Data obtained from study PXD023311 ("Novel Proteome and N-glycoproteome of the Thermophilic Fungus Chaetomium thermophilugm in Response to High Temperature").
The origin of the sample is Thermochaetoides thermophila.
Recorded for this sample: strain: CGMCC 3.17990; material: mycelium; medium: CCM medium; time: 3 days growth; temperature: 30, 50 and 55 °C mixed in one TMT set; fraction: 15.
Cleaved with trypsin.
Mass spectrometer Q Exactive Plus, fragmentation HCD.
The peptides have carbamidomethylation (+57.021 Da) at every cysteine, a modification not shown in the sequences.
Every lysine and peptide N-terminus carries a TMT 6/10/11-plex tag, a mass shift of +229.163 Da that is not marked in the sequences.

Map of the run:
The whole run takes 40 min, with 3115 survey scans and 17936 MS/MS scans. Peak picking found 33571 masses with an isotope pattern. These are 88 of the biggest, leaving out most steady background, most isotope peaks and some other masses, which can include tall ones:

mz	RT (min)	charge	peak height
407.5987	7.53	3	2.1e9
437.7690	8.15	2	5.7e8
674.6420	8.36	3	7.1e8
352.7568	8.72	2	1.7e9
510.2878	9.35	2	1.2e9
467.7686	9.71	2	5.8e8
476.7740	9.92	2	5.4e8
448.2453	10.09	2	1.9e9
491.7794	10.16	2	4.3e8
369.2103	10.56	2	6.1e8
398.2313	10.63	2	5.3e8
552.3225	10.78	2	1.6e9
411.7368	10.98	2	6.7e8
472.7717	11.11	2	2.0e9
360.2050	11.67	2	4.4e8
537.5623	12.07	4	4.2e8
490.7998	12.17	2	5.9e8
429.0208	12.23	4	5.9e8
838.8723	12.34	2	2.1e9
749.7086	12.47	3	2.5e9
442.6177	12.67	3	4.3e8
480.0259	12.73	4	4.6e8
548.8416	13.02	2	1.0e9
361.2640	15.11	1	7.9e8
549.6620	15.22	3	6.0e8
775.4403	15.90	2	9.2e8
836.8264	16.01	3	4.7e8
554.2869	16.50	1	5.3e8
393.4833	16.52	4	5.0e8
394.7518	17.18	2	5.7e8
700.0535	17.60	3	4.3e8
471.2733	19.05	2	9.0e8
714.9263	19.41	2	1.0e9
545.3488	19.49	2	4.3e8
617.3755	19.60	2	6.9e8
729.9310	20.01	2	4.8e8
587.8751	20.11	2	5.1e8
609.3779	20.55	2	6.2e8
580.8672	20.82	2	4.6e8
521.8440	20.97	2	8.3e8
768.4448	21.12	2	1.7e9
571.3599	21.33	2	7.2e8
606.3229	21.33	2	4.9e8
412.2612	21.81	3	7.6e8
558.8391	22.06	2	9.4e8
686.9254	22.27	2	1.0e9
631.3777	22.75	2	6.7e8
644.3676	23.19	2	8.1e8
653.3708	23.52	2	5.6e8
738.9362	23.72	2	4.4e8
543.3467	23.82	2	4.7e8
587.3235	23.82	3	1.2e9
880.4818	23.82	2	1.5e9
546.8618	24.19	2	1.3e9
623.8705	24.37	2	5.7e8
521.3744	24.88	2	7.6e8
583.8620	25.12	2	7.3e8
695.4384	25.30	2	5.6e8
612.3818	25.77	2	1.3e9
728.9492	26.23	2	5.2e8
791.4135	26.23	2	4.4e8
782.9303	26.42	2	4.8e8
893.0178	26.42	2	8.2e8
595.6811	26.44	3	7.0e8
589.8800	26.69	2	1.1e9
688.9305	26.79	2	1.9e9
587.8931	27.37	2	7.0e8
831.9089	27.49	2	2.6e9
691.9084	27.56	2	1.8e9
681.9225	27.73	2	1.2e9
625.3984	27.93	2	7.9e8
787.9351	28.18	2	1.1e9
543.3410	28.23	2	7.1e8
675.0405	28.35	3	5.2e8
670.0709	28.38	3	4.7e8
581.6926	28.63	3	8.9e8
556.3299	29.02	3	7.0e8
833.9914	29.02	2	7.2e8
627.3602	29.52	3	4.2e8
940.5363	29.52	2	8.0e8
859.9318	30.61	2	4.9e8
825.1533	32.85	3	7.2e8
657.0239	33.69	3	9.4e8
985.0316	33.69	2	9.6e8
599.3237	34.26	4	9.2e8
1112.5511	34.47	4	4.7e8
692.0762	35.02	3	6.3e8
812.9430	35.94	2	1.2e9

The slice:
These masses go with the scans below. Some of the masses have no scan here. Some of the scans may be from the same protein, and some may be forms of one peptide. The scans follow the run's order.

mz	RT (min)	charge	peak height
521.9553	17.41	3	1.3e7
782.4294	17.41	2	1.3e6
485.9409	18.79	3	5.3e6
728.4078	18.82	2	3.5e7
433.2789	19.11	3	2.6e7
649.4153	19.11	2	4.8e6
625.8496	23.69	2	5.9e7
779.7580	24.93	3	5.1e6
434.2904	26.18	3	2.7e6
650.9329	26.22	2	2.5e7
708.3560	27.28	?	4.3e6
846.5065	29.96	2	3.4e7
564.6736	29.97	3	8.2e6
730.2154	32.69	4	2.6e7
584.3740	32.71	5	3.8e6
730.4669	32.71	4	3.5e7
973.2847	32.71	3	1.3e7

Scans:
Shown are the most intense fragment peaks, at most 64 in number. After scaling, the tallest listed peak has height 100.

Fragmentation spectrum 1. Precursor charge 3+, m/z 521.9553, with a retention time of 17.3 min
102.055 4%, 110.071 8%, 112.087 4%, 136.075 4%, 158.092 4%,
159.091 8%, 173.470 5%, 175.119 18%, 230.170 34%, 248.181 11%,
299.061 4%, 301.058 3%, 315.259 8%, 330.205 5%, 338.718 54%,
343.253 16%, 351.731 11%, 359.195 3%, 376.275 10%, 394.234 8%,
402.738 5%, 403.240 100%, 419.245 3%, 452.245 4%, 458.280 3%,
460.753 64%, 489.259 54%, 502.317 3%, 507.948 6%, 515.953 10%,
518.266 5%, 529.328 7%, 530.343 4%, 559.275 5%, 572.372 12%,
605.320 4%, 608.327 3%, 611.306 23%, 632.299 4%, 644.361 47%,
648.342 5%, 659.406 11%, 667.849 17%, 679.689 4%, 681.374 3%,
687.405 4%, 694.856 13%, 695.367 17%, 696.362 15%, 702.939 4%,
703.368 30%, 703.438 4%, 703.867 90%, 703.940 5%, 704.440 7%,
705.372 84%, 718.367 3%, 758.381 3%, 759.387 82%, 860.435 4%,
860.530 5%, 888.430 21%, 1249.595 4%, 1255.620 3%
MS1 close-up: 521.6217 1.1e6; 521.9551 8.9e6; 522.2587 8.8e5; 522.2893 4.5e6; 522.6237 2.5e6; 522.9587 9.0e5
Candidates:
1. LWDDESGKR [confident]
Source protein: D-aminoacyl-tRNA deacylase (CTHT_0046160, G0S9K0, Chaetomium thermophilum)
Ions assigned:
m/z 175.12: y1
m/z 338.72: y4^2
m/z 403.24: y5^2
m/z 460.75: y6^2
m/z 518.27: y7^2
m/z 611.31: y8^2
m/z 343.25: b1
m/z 529.33: b2
m/z 644.36: b3
m/z 759.39: b4
m/z 888.43: b5
m/z 695.37: b8^2
m/z 158.09: y1-NH3
m/z 572.37: y3-NH3
m/z 659.41: y4-NH3
m/z 330.21: y4-NH3^2
m/z 394.23: y5-H2O^2
m/z 452.25: y6-NH3^2
m/z 315.26: a1
m/z 860.44: a5
m/z 515.95: precursor-H2O^3
m/z 502.32: int(SGK)
m/z 102.06: E immonium
m/z 112.09: R-NH3 immonium
m/z 159.09: W immonium
m/z 230.17: tag ion

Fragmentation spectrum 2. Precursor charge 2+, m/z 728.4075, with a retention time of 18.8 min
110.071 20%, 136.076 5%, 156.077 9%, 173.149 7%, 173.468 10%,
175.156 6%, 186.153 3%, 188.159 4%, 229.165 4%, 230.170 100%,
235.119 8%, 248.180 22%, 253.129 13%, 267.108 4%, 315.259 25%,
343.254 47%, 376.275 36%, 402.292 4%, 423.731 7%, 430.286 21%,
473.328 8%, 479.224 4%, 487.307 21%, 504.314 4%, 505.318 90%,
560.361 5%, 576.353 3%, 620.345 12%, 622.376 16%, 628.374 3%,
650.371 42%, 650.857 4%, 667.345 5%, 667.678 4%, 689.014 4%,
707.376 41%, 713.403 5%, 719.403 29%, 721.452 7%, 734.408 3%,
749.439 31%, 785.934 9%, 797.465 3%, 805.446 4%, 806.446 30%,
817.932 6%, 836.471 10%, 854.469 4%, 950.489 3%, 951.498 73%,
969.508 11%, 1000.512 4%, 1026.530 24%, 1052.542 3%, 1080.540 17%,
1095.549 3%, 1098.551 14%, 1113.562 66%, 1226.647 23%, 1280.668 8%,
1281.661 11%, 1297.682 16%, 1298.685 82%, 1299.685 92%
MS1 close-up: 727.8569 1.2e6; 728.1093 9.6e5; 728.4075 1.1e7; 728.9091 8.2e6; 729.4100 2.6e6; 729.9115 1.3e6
Candidates:
1. LSGYVSDEK [confident]
Source protein: Lon protease homolog, mitochondrial (PIM1, G0S8D7, Chaetomium thermophilum)
Ions assigned:
m/z 376.28: y1
m/z 505.32: y2
m/z 620.35: y3
m/z 707.38: y4
m/z 806.45: y5
m/z 969.51: y6
m/z 1026.53: y7
m/z 1113.56: y8
m/z 343.25: b1
m/z 430.29: b2
m/z 487.31: b3
m/z 650.37: b4
m/z 749.44: b5
m/z 836.47: b6
m/z 951.50: b7
m/z 1080.54: b8
m/z 1095.55: y8-H2O
m/z 315.26: a1
m/z 402.29: a2
m/z 622.38: a4
m/z 1052.54: a8
m/z 719.40: precursor-H2O^2
m/z 136.08: Y immonium
m/z 230.17: tag ion

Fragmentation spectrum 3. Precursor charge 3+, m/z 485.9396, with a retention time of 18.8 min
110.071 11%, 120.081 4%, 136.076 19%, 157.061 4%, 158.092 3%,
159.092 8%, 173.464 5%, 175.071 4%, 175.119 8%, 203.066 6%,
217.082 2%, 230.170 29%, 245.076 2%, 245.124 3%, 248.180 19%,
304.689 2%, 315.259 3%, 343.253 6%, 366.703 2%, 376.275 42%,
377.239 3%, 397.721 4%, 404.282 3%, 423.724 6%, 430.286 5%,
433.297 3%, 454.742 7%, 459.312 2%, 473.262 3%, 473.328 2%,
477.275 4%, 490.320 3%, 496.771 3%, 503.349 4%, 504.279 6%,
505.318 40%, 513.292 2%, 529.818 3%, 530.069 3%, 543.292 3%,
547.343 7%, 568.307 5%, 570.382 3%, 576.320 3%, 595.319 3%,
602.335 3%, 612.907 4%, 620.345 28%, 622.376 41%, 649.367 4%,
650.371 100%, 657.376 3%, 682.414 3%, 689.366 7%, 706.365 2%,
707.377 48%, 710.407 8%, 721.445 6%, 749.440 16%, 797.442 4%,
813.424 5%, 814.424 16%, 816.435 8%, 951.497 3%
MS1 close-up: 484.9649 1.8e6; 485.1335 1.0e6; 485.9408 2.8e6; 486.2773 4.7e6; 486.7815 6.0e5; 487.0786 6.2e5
The same neutral mass as scan 2, at another charge and at about the same time. Shared peaks include scan 2's b2, b4, b5, b7, y1, y2, y3 and y4.
Candidates:
1. LSGYVSDEK [confident]
Source protein: Lon protease homolog, mitochondrial (PIM1, G0S8D7, Chaetomium thermophilum)
Ions assigned:
m/z 376.28: y1
m/z 505.32: y2
m/z 620.35: y3
m/z 707.38: y4
m/z 343.25: b1
m/z 430.29: b2
m/z 650.37: b4
m/z 749.44: b5
m/z 951.50: b7
m/z 602.34: y3-H2O
m/z 689.37: y4-H2O
m/z 315.26: a1
m/z 459.31: a3
m/z 622.38: a4
m/z 721.45: a5
m/z 175.07: int(SD-CO)
m/z 203.07: int(SD)
m/z 217.08: int(DE-CO)
m/z 245.08: int(DE)
m/z 136.08: Y immonium
m/z 230.17: tag ion

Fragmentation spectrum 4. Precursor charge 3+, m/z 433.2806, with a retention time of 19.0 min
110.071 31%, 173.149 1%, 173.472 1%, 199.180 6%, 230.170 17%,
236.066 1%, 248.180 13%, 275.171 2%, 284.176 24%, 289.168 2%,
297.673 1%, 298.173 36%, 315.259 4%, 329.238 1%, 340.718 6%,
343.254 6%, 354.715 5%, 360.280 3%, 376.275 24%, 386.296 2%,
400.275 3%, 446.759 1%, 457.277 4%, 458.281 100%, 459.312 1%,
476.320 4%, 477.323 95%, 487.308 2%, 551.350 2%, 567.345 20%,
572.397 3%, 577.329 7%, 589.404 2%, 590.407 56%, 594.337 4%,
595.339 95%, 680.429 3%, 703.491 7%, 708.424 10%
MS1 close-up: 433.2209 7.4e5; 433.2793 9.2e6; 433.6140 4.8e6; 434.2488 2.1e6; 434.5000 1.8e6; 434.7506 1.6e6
Candidates:
1. IDHLITK [confident]
Source protein: 26S proteasome regulatory subunit rpn5-like protein (CTHT_0014020, G0S1L4, Chaetomium thermophilum)
Ions assigned:
m/z 376.28: y1
m/z 477.32: y2
m/z 590.41: y3
m/z 703.49: y4
m/z 343.25: b1
m/z 458.28: b2
m/z 595.34: b3
m/z 298.17: b3^2
m/z 708.42: b4
m/z 354.72: b4^2
m/z 459.31: y2-H2O
m/z 572.40: y3-H2O
m/z 577.33: b3-H2O
m/z 289.17: b3-H2O^2
m/z 315.26: a1
m/z 567.35: a3
m/z 680.43: a4
m/z 110.07: H immonium
m/z 230.17: tag ion

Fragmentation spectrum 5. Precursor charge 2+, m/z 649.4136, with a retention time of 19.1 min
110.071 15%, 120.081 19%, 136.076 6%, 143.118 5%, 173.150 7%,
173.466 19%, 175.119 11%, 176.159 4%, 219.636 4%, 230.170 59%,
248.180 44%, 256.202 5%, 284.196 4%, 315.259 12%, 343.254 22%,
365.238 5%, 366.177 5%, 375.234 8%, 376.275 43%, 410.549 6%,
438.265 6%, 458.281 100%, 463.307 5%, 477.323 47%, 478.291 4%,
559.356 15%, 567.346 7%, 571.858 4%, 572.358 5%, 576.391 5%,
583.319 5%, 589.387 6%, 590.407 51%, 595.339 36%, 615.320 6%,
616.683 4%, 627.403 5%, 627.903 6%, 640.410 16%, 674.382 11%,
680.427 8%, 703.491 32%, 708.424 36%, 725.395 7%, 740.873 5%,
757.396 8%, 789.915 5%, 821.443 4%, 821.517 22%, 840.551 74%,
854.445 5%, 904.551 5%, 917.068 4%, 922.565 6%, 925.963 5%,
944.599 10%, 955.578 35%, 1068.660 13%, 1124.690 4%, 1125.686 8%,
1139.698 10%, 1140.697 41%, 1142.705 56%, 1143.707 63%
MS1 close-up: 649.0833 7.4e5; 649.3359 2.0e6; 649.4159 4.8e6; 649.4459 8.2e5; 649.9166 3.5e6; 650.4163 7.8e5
The same neutral mass as scan 4, in a different charge state and at about the same time. Shared peaks include that scan's b1, b2, b3, b4, y1, y2, y3 and y4.
Candidates:
1. IDHLITK [confident]
Source protein: 26S proteasome regulatory subunit rpn5-like protein (CTHT_0014020, G0S1L4, Chaetomium thermophilum)
Ions assigned:
m/z 376.28: y1
m/z 477.32: y2
m/z 590.41: y3
m/z 703.49: y4
m/z 840.55: y5
m/z 955.58: y6
m/z 478.29: y6^2
m/z 343.25: b1
m/z 458.28: b2
m/z 595.34: b3
m/z 708.42: b4
m/z 904.55: b6-H2O
m/z 315.26: a1
m/z 567.35: a3
m/z 680.43: a4
m/z 640.41: precursor-H2O^2
m/z 366.18: int(DHL)
m/z 110.07: H immonium
m/z 230.17: tag ion

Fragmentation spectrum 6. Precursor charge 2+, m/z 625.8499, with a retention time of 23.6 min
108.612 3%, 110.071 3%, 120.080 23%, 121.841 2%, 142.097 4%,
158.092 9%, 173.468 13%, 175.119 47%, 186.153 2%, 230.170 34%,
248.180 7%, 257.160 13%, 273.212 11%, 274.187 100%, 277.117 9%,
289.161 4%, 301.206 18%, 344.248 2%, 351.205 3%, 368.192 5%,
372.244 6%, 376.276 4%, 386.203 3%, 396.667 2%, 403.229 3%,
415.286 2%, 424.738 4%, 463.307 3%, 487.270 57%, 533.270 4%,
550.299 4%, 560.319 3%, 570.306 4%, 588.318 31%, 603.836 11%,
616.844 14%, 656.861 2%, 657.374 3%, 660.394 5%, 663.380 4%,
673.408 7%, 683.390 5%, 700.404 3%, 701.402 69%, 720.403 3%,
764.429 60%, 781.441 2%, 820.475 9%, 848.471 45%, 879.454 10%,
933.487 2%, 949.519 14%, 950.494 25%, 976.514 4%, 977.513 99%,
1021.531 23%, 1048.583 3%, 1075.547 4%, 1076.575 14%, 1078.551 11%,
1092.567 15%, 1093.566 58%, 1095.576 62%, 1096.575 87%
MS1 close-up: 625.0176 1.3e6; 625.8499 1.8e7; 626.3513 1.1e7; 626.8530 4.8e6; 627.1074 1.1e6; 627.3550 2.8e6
Candidates:
1. AADTLFEVR [confident]
Source protein: Dolichyl-phosphate-mannose--protein mannosyltransferase (CTHT_0059600, G0SET1, Chaetomium thermophilum)
Ions assigned:
m/z 175.12: y1
m/z 274.19: y2
m/z 403.23: y3
m/z 550.30: y4
m/z 663.38: y5
m/z 764.43: y6
m/z 879.45: y7
m/z 950.49: y8
m/z 301.21: b1
m/z 372.24: b2
m/z 487.27: b3
m/z 588.32: b4
m/z 701.40: b5
m/z 848.47: b6
m/z 977.51: b7
m/z 1076.58: b8
m/z 158.09: y1-NH3
m/z 257.16: y2-NH3
m/z 386.20: y3-NH3
m/z 533.27: y4-NH3
m/z 570.31: b4-H2O
m/z 683.39: b5-H2O
m/z 273.21: a1
m/z 344.25: a2
m/z 560.32: a4
m/z 673.41: a5
m/z 820.48: a6
m/z 949.52: a7
m/z 1048.58: a8
m/z 616.84: precursor-H2O^2
m/z 277.12: int(FE)
m/z 120.08: F immonium
m/z 230.17: tag ion

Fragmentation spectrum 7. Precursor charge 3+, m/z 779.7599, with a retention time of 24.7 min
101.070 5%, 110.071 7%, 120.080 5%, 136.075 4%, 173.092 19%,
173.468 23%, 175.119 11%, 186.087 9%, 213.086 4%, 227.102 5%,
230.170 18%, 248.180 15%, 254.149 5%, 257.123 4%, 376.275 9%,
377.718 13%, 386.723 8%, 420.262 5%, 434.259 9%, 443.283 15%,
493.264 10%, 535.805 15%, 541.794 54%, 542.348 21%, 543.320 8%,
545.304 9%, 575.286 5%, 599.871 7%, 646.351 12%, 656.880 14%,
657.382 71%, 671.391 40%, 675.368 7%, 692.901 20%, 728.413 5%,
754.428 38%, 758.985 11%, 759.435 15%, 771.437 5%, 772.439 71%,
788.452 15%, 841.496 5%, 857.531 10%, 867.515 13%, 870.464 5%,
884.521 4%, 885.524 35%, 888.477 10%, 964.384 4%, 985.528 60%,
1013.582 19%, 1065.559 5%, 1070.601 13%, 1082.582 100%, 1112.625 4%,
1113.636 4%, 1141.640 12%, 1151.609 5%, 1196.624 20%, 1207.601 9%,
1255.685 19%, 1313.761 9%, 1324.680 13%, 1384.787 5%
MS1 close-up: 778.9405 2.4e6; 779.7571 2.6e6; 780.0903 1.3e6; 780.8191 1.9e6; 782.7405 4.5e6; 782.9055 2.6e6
Candidates:
1. GGVVETIQGANPPELTAAVER [confident]
Source protein: Thioredoxin domain-containing protein (CTHT_0001030, G0RYY6, Chaetomium thermophilum)
Ions assigned:
m/z 175.12: y1
m/z 545.30: y5
m/z 646.35: y6
m/z 759.44: y7
m/z 888.48: y8
m/z 985.53: y9
m/z 493.26: y9^2
m/z 1082.58: y10
m/z 541.79: y10^2
m/z 1196.62: y11
m/z 1324.68: y13
m/z 443.28: b3
m/z 542.35: b4
m/z 671.39: b5
m/z 772.44: b6
m/z 885.52: b7
m/z 1013.58: b8
m/z 1070.60: b9
m/z 1141.64: b10
m/z 1255.69: b11
m/z 870.46: y8-H2O
m/z 1065.56: y10-NH3
m/z 754.43: b6-H2O
m/z 867.52: b7-H2O
m/z 857.53: a7
m/z 173.09: int(TA)
m/z 186.09: int(QG)
m/z 227.10: int(PE)
m/z 257.12: int(QGA)
m/z 101.07: Q immonium
m/z 230.17: tag ion

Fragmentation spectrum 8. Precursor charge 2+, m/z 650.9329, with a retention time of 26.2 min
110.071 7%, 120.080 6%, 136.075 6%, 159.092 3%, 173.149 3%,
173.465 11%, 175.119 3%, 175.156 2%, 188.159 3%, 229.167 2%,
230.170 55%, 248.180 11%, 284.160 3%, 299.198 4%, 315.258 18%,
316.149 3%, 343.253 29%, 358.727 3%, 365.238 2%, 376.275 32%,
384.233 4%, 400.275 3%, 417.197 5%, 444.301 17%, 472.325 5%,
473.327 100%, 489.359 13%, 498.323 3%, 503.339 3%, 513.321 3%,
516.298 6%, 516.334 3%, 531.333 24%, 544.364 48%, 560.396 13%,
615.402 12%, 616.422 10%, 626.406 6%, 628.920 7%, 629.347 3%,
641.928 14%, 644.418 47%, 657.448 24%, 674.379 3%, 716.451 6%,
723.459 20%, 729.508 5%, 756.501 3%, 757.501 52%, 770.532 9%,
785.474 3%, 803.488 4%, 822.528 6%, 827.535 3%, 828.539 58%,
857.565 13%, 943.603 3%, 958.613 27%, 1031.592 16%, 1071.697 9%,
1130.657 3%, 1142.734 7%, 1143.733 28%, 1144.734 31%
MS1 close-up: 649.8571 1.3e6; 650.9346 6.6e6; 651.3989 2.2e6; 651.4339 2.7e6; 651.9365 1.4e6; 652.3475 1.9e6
Candidates:
1. LTSLIAPK [confident]
Source protein: Lon protease homolog, mitochondrial (PIM1, G0S8D7, Chaetomium thermophilum)
Ions assigned:
m/z 376.28: y1
m/z 473.33: y2
m/z 544.36: y3
m/z 657.45: y4
m/z 770.53: y5
m/z 857.57: y6
m/z 958.61: y7
m/z 343.25: b1
m/z 444.30: b2
m/z 531.33: b3
m/z 644.42: b4
m/z 757.50: b5
m/z 828.54: b6
m/z 513.32: b3-H2O
m/z 626.41: b4-H2O
m/z 315.26: a1
m/z 503.34: a3
m/z 616.42: a4
m/z 729.51: a5
m/z 641.93: precursor-H2O^2
m/z 230.17: tag ion

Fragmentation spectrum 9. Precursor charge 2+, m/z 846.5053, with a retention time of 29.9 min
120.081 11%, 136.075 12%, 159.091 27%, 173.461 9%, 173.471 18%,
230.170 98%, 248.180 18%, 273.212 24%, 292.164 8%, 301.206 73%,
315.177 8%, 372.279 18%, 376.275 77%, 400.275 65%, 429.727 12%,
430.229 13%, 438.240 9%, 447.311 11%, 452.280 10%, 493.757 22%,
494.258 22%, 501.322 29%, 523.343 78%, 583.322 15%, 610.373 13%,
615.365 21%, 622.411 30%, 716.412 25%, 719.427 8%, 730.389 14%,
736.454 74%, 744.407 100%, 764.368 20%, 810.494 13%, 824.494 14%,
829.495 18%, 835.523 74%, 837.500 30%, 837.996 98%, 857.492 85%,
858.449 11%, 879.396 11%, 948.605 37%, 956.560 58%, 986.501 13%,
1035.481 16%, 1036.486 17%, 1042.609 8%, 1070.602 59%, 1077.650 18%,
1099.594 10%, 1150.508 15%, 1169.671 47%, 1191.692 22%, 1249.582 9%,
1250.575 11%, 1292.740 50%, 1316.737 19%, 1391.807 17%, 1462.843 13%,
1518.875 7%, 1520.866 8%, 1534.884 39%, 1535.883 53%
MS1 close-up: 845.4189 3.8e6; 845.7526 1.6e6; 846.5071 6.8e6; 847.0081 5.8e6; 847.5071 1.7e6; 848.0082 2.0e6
Candidates:
1. AVTNEIVNVFK [confident]
Source protein: Lon protease homolog, mitochondrial (PIM1, G0S8D7, Chaetomium thermophilum)
Ions assigned:
m/z 376.28: y1
m/z 523.34: y2
m/z 622.41: y3
m/z 736.45: y4
m/z 835.52: y5
m/z 948.61: y6
m/z 1077.65: y7
m/z 1191.69: y8
m/z 1292.74: y9
m/z 1391.81: y10
m/z 301.21: b1
m/z 400.28: b2
m/z 501.32: b3
m/z 615.37: b4
m/z 744.41: b5
m/z 857.49: b6
m/z 956.56: b7
m/z 1070.60: b8
m/z 1169.67: b9
m/z 1316.74: b10
m/z 719.43: y4-NH3
m/z 273.21: a1
m/z 372.28: a2
m/z 716.41: a5
m/z 829.50: a6
m/z 1042.61: a8
m/z 837.50: precursor-H2O^2
m/z 838.00: precursor-NH3^2
m/z 120.08: F immonium
m/z 230.17: tag ion

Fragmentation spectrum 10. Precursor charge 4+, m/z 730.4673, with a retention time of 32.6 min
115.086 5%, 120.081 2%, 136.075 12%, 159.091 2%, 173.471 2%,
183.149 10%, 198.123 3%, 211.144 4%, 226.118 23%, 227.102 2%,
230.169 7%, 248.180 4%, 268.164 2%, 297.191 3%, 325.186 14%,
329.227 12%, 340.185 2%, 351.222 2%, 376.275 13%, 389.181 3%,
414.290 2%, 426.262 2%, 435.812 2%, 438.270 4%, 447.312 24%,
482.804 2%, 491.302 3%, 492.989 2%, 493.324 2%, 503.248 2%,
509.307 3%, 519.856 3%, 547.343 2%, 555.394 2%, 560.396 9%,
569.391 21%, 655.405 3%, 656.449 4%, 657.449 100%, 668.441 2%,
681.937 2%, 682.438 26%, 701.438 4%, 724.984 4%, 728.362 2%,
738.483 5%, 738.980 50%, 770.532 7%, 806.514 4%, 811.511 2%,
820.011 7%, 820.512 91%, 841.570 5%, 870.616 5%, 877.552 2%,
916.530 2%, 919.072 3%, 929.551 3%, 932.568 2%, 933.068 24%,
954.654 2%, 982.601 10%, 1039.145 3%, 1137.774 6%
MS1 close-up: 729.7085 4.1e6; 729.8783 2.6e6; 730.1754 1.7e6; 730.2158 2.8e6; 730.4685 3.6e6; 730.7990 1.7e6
Candidates:
1. ALVKPAVPEIYPQVLAIPIAK isolated at M+1 [confident]
Source protein: Lon protease homolog, mitochondrial (PIM1, G0S8D7, Chaetomium thermophilum)
Ions assigned:
m/z 376.28: y1
m/z 447.31: y2
m/z 560.40: y3
m/z 657.45: y4
m/z 329.23: y4^2
m/z 770.53: y5
m/z 841.57: y6
m/z 954.65: y7
m/z 414.29: b2
m/z 870.62: b4
m/z 435.81: b4^2
m/z 519.86: b6^2
m/z 1137.77: b7
m/z 569.39: b7^2
m/z 682.44: b9^2
m/z 738.98: b10^2
m/z 820.51: b11^2
m/z 933.07: b13^2
m/z 982.60: b14^2
m/z 1039.15: b15^2
m/z 811.51: b11-H2O^2
m/z 183.15: int(IP-CO)
m/z 198.12: int(PQ-CO)
m/z 211.14: int(IP)
m/z 226.12: int(PQ)
m/z 227.10: int(PE)
m/z 268.16: int(PAV)
m/z 325.19: int(PQV)
m/z 340.19: int(PEI)
m/z 389.18: int(YPQ)
m/z 438.27: int(PQVL)
m/z 503.25: int(PEIY)
m/z 509.31: int(PQVLA)
m/z 728.36: int(PEIYPQ)
m/z 136.08: Y immonium
m/z 230.17: tag ion

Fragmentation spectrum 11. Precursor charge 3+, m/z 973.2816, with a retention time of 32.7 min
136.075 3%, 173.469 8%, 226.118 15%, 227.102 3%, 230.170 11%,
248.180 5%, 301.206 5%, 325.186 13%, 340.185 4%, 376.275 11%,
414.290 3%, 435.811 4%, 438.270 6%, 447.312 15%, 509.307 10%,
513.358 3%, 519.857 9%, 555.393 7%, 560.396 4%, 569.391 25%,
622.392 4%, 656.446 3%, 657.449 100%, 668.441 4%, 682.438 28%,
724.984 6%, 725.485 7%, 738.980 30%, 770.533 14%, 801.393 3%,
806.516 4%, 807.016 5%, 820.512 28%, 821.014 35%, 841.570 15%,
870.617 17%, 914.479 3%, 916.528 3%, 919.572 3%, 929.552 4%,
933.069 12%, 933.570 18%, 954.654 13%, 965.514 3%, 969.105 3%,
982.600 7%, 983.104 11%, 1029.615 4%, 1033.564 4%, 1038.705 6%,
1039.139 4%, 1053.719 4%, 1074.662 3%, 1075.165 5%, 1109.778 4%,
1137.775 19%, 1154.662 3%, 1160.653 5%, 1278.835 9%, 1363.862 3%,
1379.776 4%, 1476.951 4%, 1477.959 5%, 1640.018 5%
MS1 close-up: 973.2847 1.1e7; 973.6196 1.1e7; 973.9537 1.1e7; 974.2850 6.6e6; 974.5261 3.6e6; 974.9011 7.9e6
Candidates:
1. ALVKPAVPEIYPQVLAIPIAK [confident]
Source protein: Lon protease homolog, mitochondrial (PIM1, G0S8D7, Chaetomium thermophilum)
Ions assigned:
m/z 376.28: y1
m/z 447.31: y2
m/z 560.40: y3
m/z 657.45: y4
m/z 770.53: y5
m/z 841.57: y6
m/z 954.65: y7
m/z 1053.72: y8
m/z 1278.84: y10
m/z 301.21: b1
m/z 414.29: b2
m/z 513.36: b3
m/z 870.62: b4
m/z 435.81: b4^2
m/z 1038.71: b6
m/z 519.86: b6^2
m/z 1137.78: b7
m/z 569.39: b7^2
m/z 1363.86: b9
m/z 682.44: b9^2
m/z 1476.95: b10
m/z 738.98: b10^2
m/z 1640.02: b11
m/z 820.51: b11^2
m/z 933.07: b13^2
m/z 982.60: b14^2
m/z 1039.14: b15^2
m/z 1074.66: b16^2
m/z 1109.78: a7
m/z 226.12: int(PQ)
m/z 227.10: int(PE)
m/z 325.19: int(PQV)
m/z 340.19: int(PEI)
m/z 438.27: int(PQVL)
m/z 509.31: int(PQVLA)
m/z 622.39: int(PQVLAI)
m/z 136.08: Y immonium
m/z 230.17: tag ion
m/z 821.01: b11^2+i
m/z 933.57: b13^2+i
m/z 983.10: b14^2+i
m/z 1075.17: b16^2+i
m/z 1477.96: b10+i

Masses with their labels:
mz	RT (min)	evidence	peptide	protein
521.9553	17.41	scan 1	LWDDESGKR	D-aminoacyl-tRNA deacylase (G0S9K0)
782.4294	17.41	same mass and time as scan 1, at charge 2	LWDDESGKR	D-aminoacyl-tRNA deacylase (G0S9K0)
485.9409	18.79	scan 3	LSGYVSDEK	PIM1
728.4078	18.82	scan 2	LSGYVSDEK	PIM1
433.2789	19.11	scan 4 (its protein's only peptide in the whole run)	IDHLITK	26S proteasome regulatory subunit rpn5-like protein (G0S1L4) (rests on one peptide)
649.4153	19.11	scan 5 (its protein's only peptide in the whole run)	IDHLITK	26S proteasome regulatory subunit rpn5-like protein (G0S1L4) (rests on one peptide)
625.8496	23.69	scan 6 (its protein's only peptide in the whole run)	AADTLFEVR	Dolichyl-phosphate-mannose--protein mannosyltransferase (G0SET1) (rests on one peptide)
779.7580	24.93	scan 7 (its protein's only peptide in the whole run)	GGVVETIQGANPPELTAAVER	Thioredoxin domain-containing protein (G0RYY6) (rests on one peptide)
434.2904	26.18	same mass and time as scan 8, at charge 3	LTSLIAPK	PIM1
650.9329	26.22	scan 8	LTSLIAPK	PIM1
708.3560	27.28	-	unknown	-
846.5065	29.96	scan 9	AVTNEIVNVFK	PIM1
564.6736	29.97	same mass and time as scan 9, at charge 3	AVTNEIVNVFK	PIM1
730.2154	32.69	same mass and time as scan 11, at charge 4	ALVKPAVPEIYPQVLAIPIAK	PIM1
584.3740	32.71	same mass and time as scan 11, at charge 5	ALVKPAVPEIYPQVLAIPIAK	PIM1
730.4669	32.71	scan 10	ALVKPAVPEIYPQVLAIPIAK isolated at M+1	PIM1
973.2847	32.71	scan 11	ALVKPAVPEIYPQVLAIPIAK	PIM1

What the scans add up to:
- Scans 2, 3, 8, 9, 10 and 11: 4 peptides of Lon protease homolog, mitochondrial (PIM1, G0S8D7, Chaetomium thermophilum). These scans cover residues 169-189, 280-287, 372-382 and 741-749 of its 1143 residues.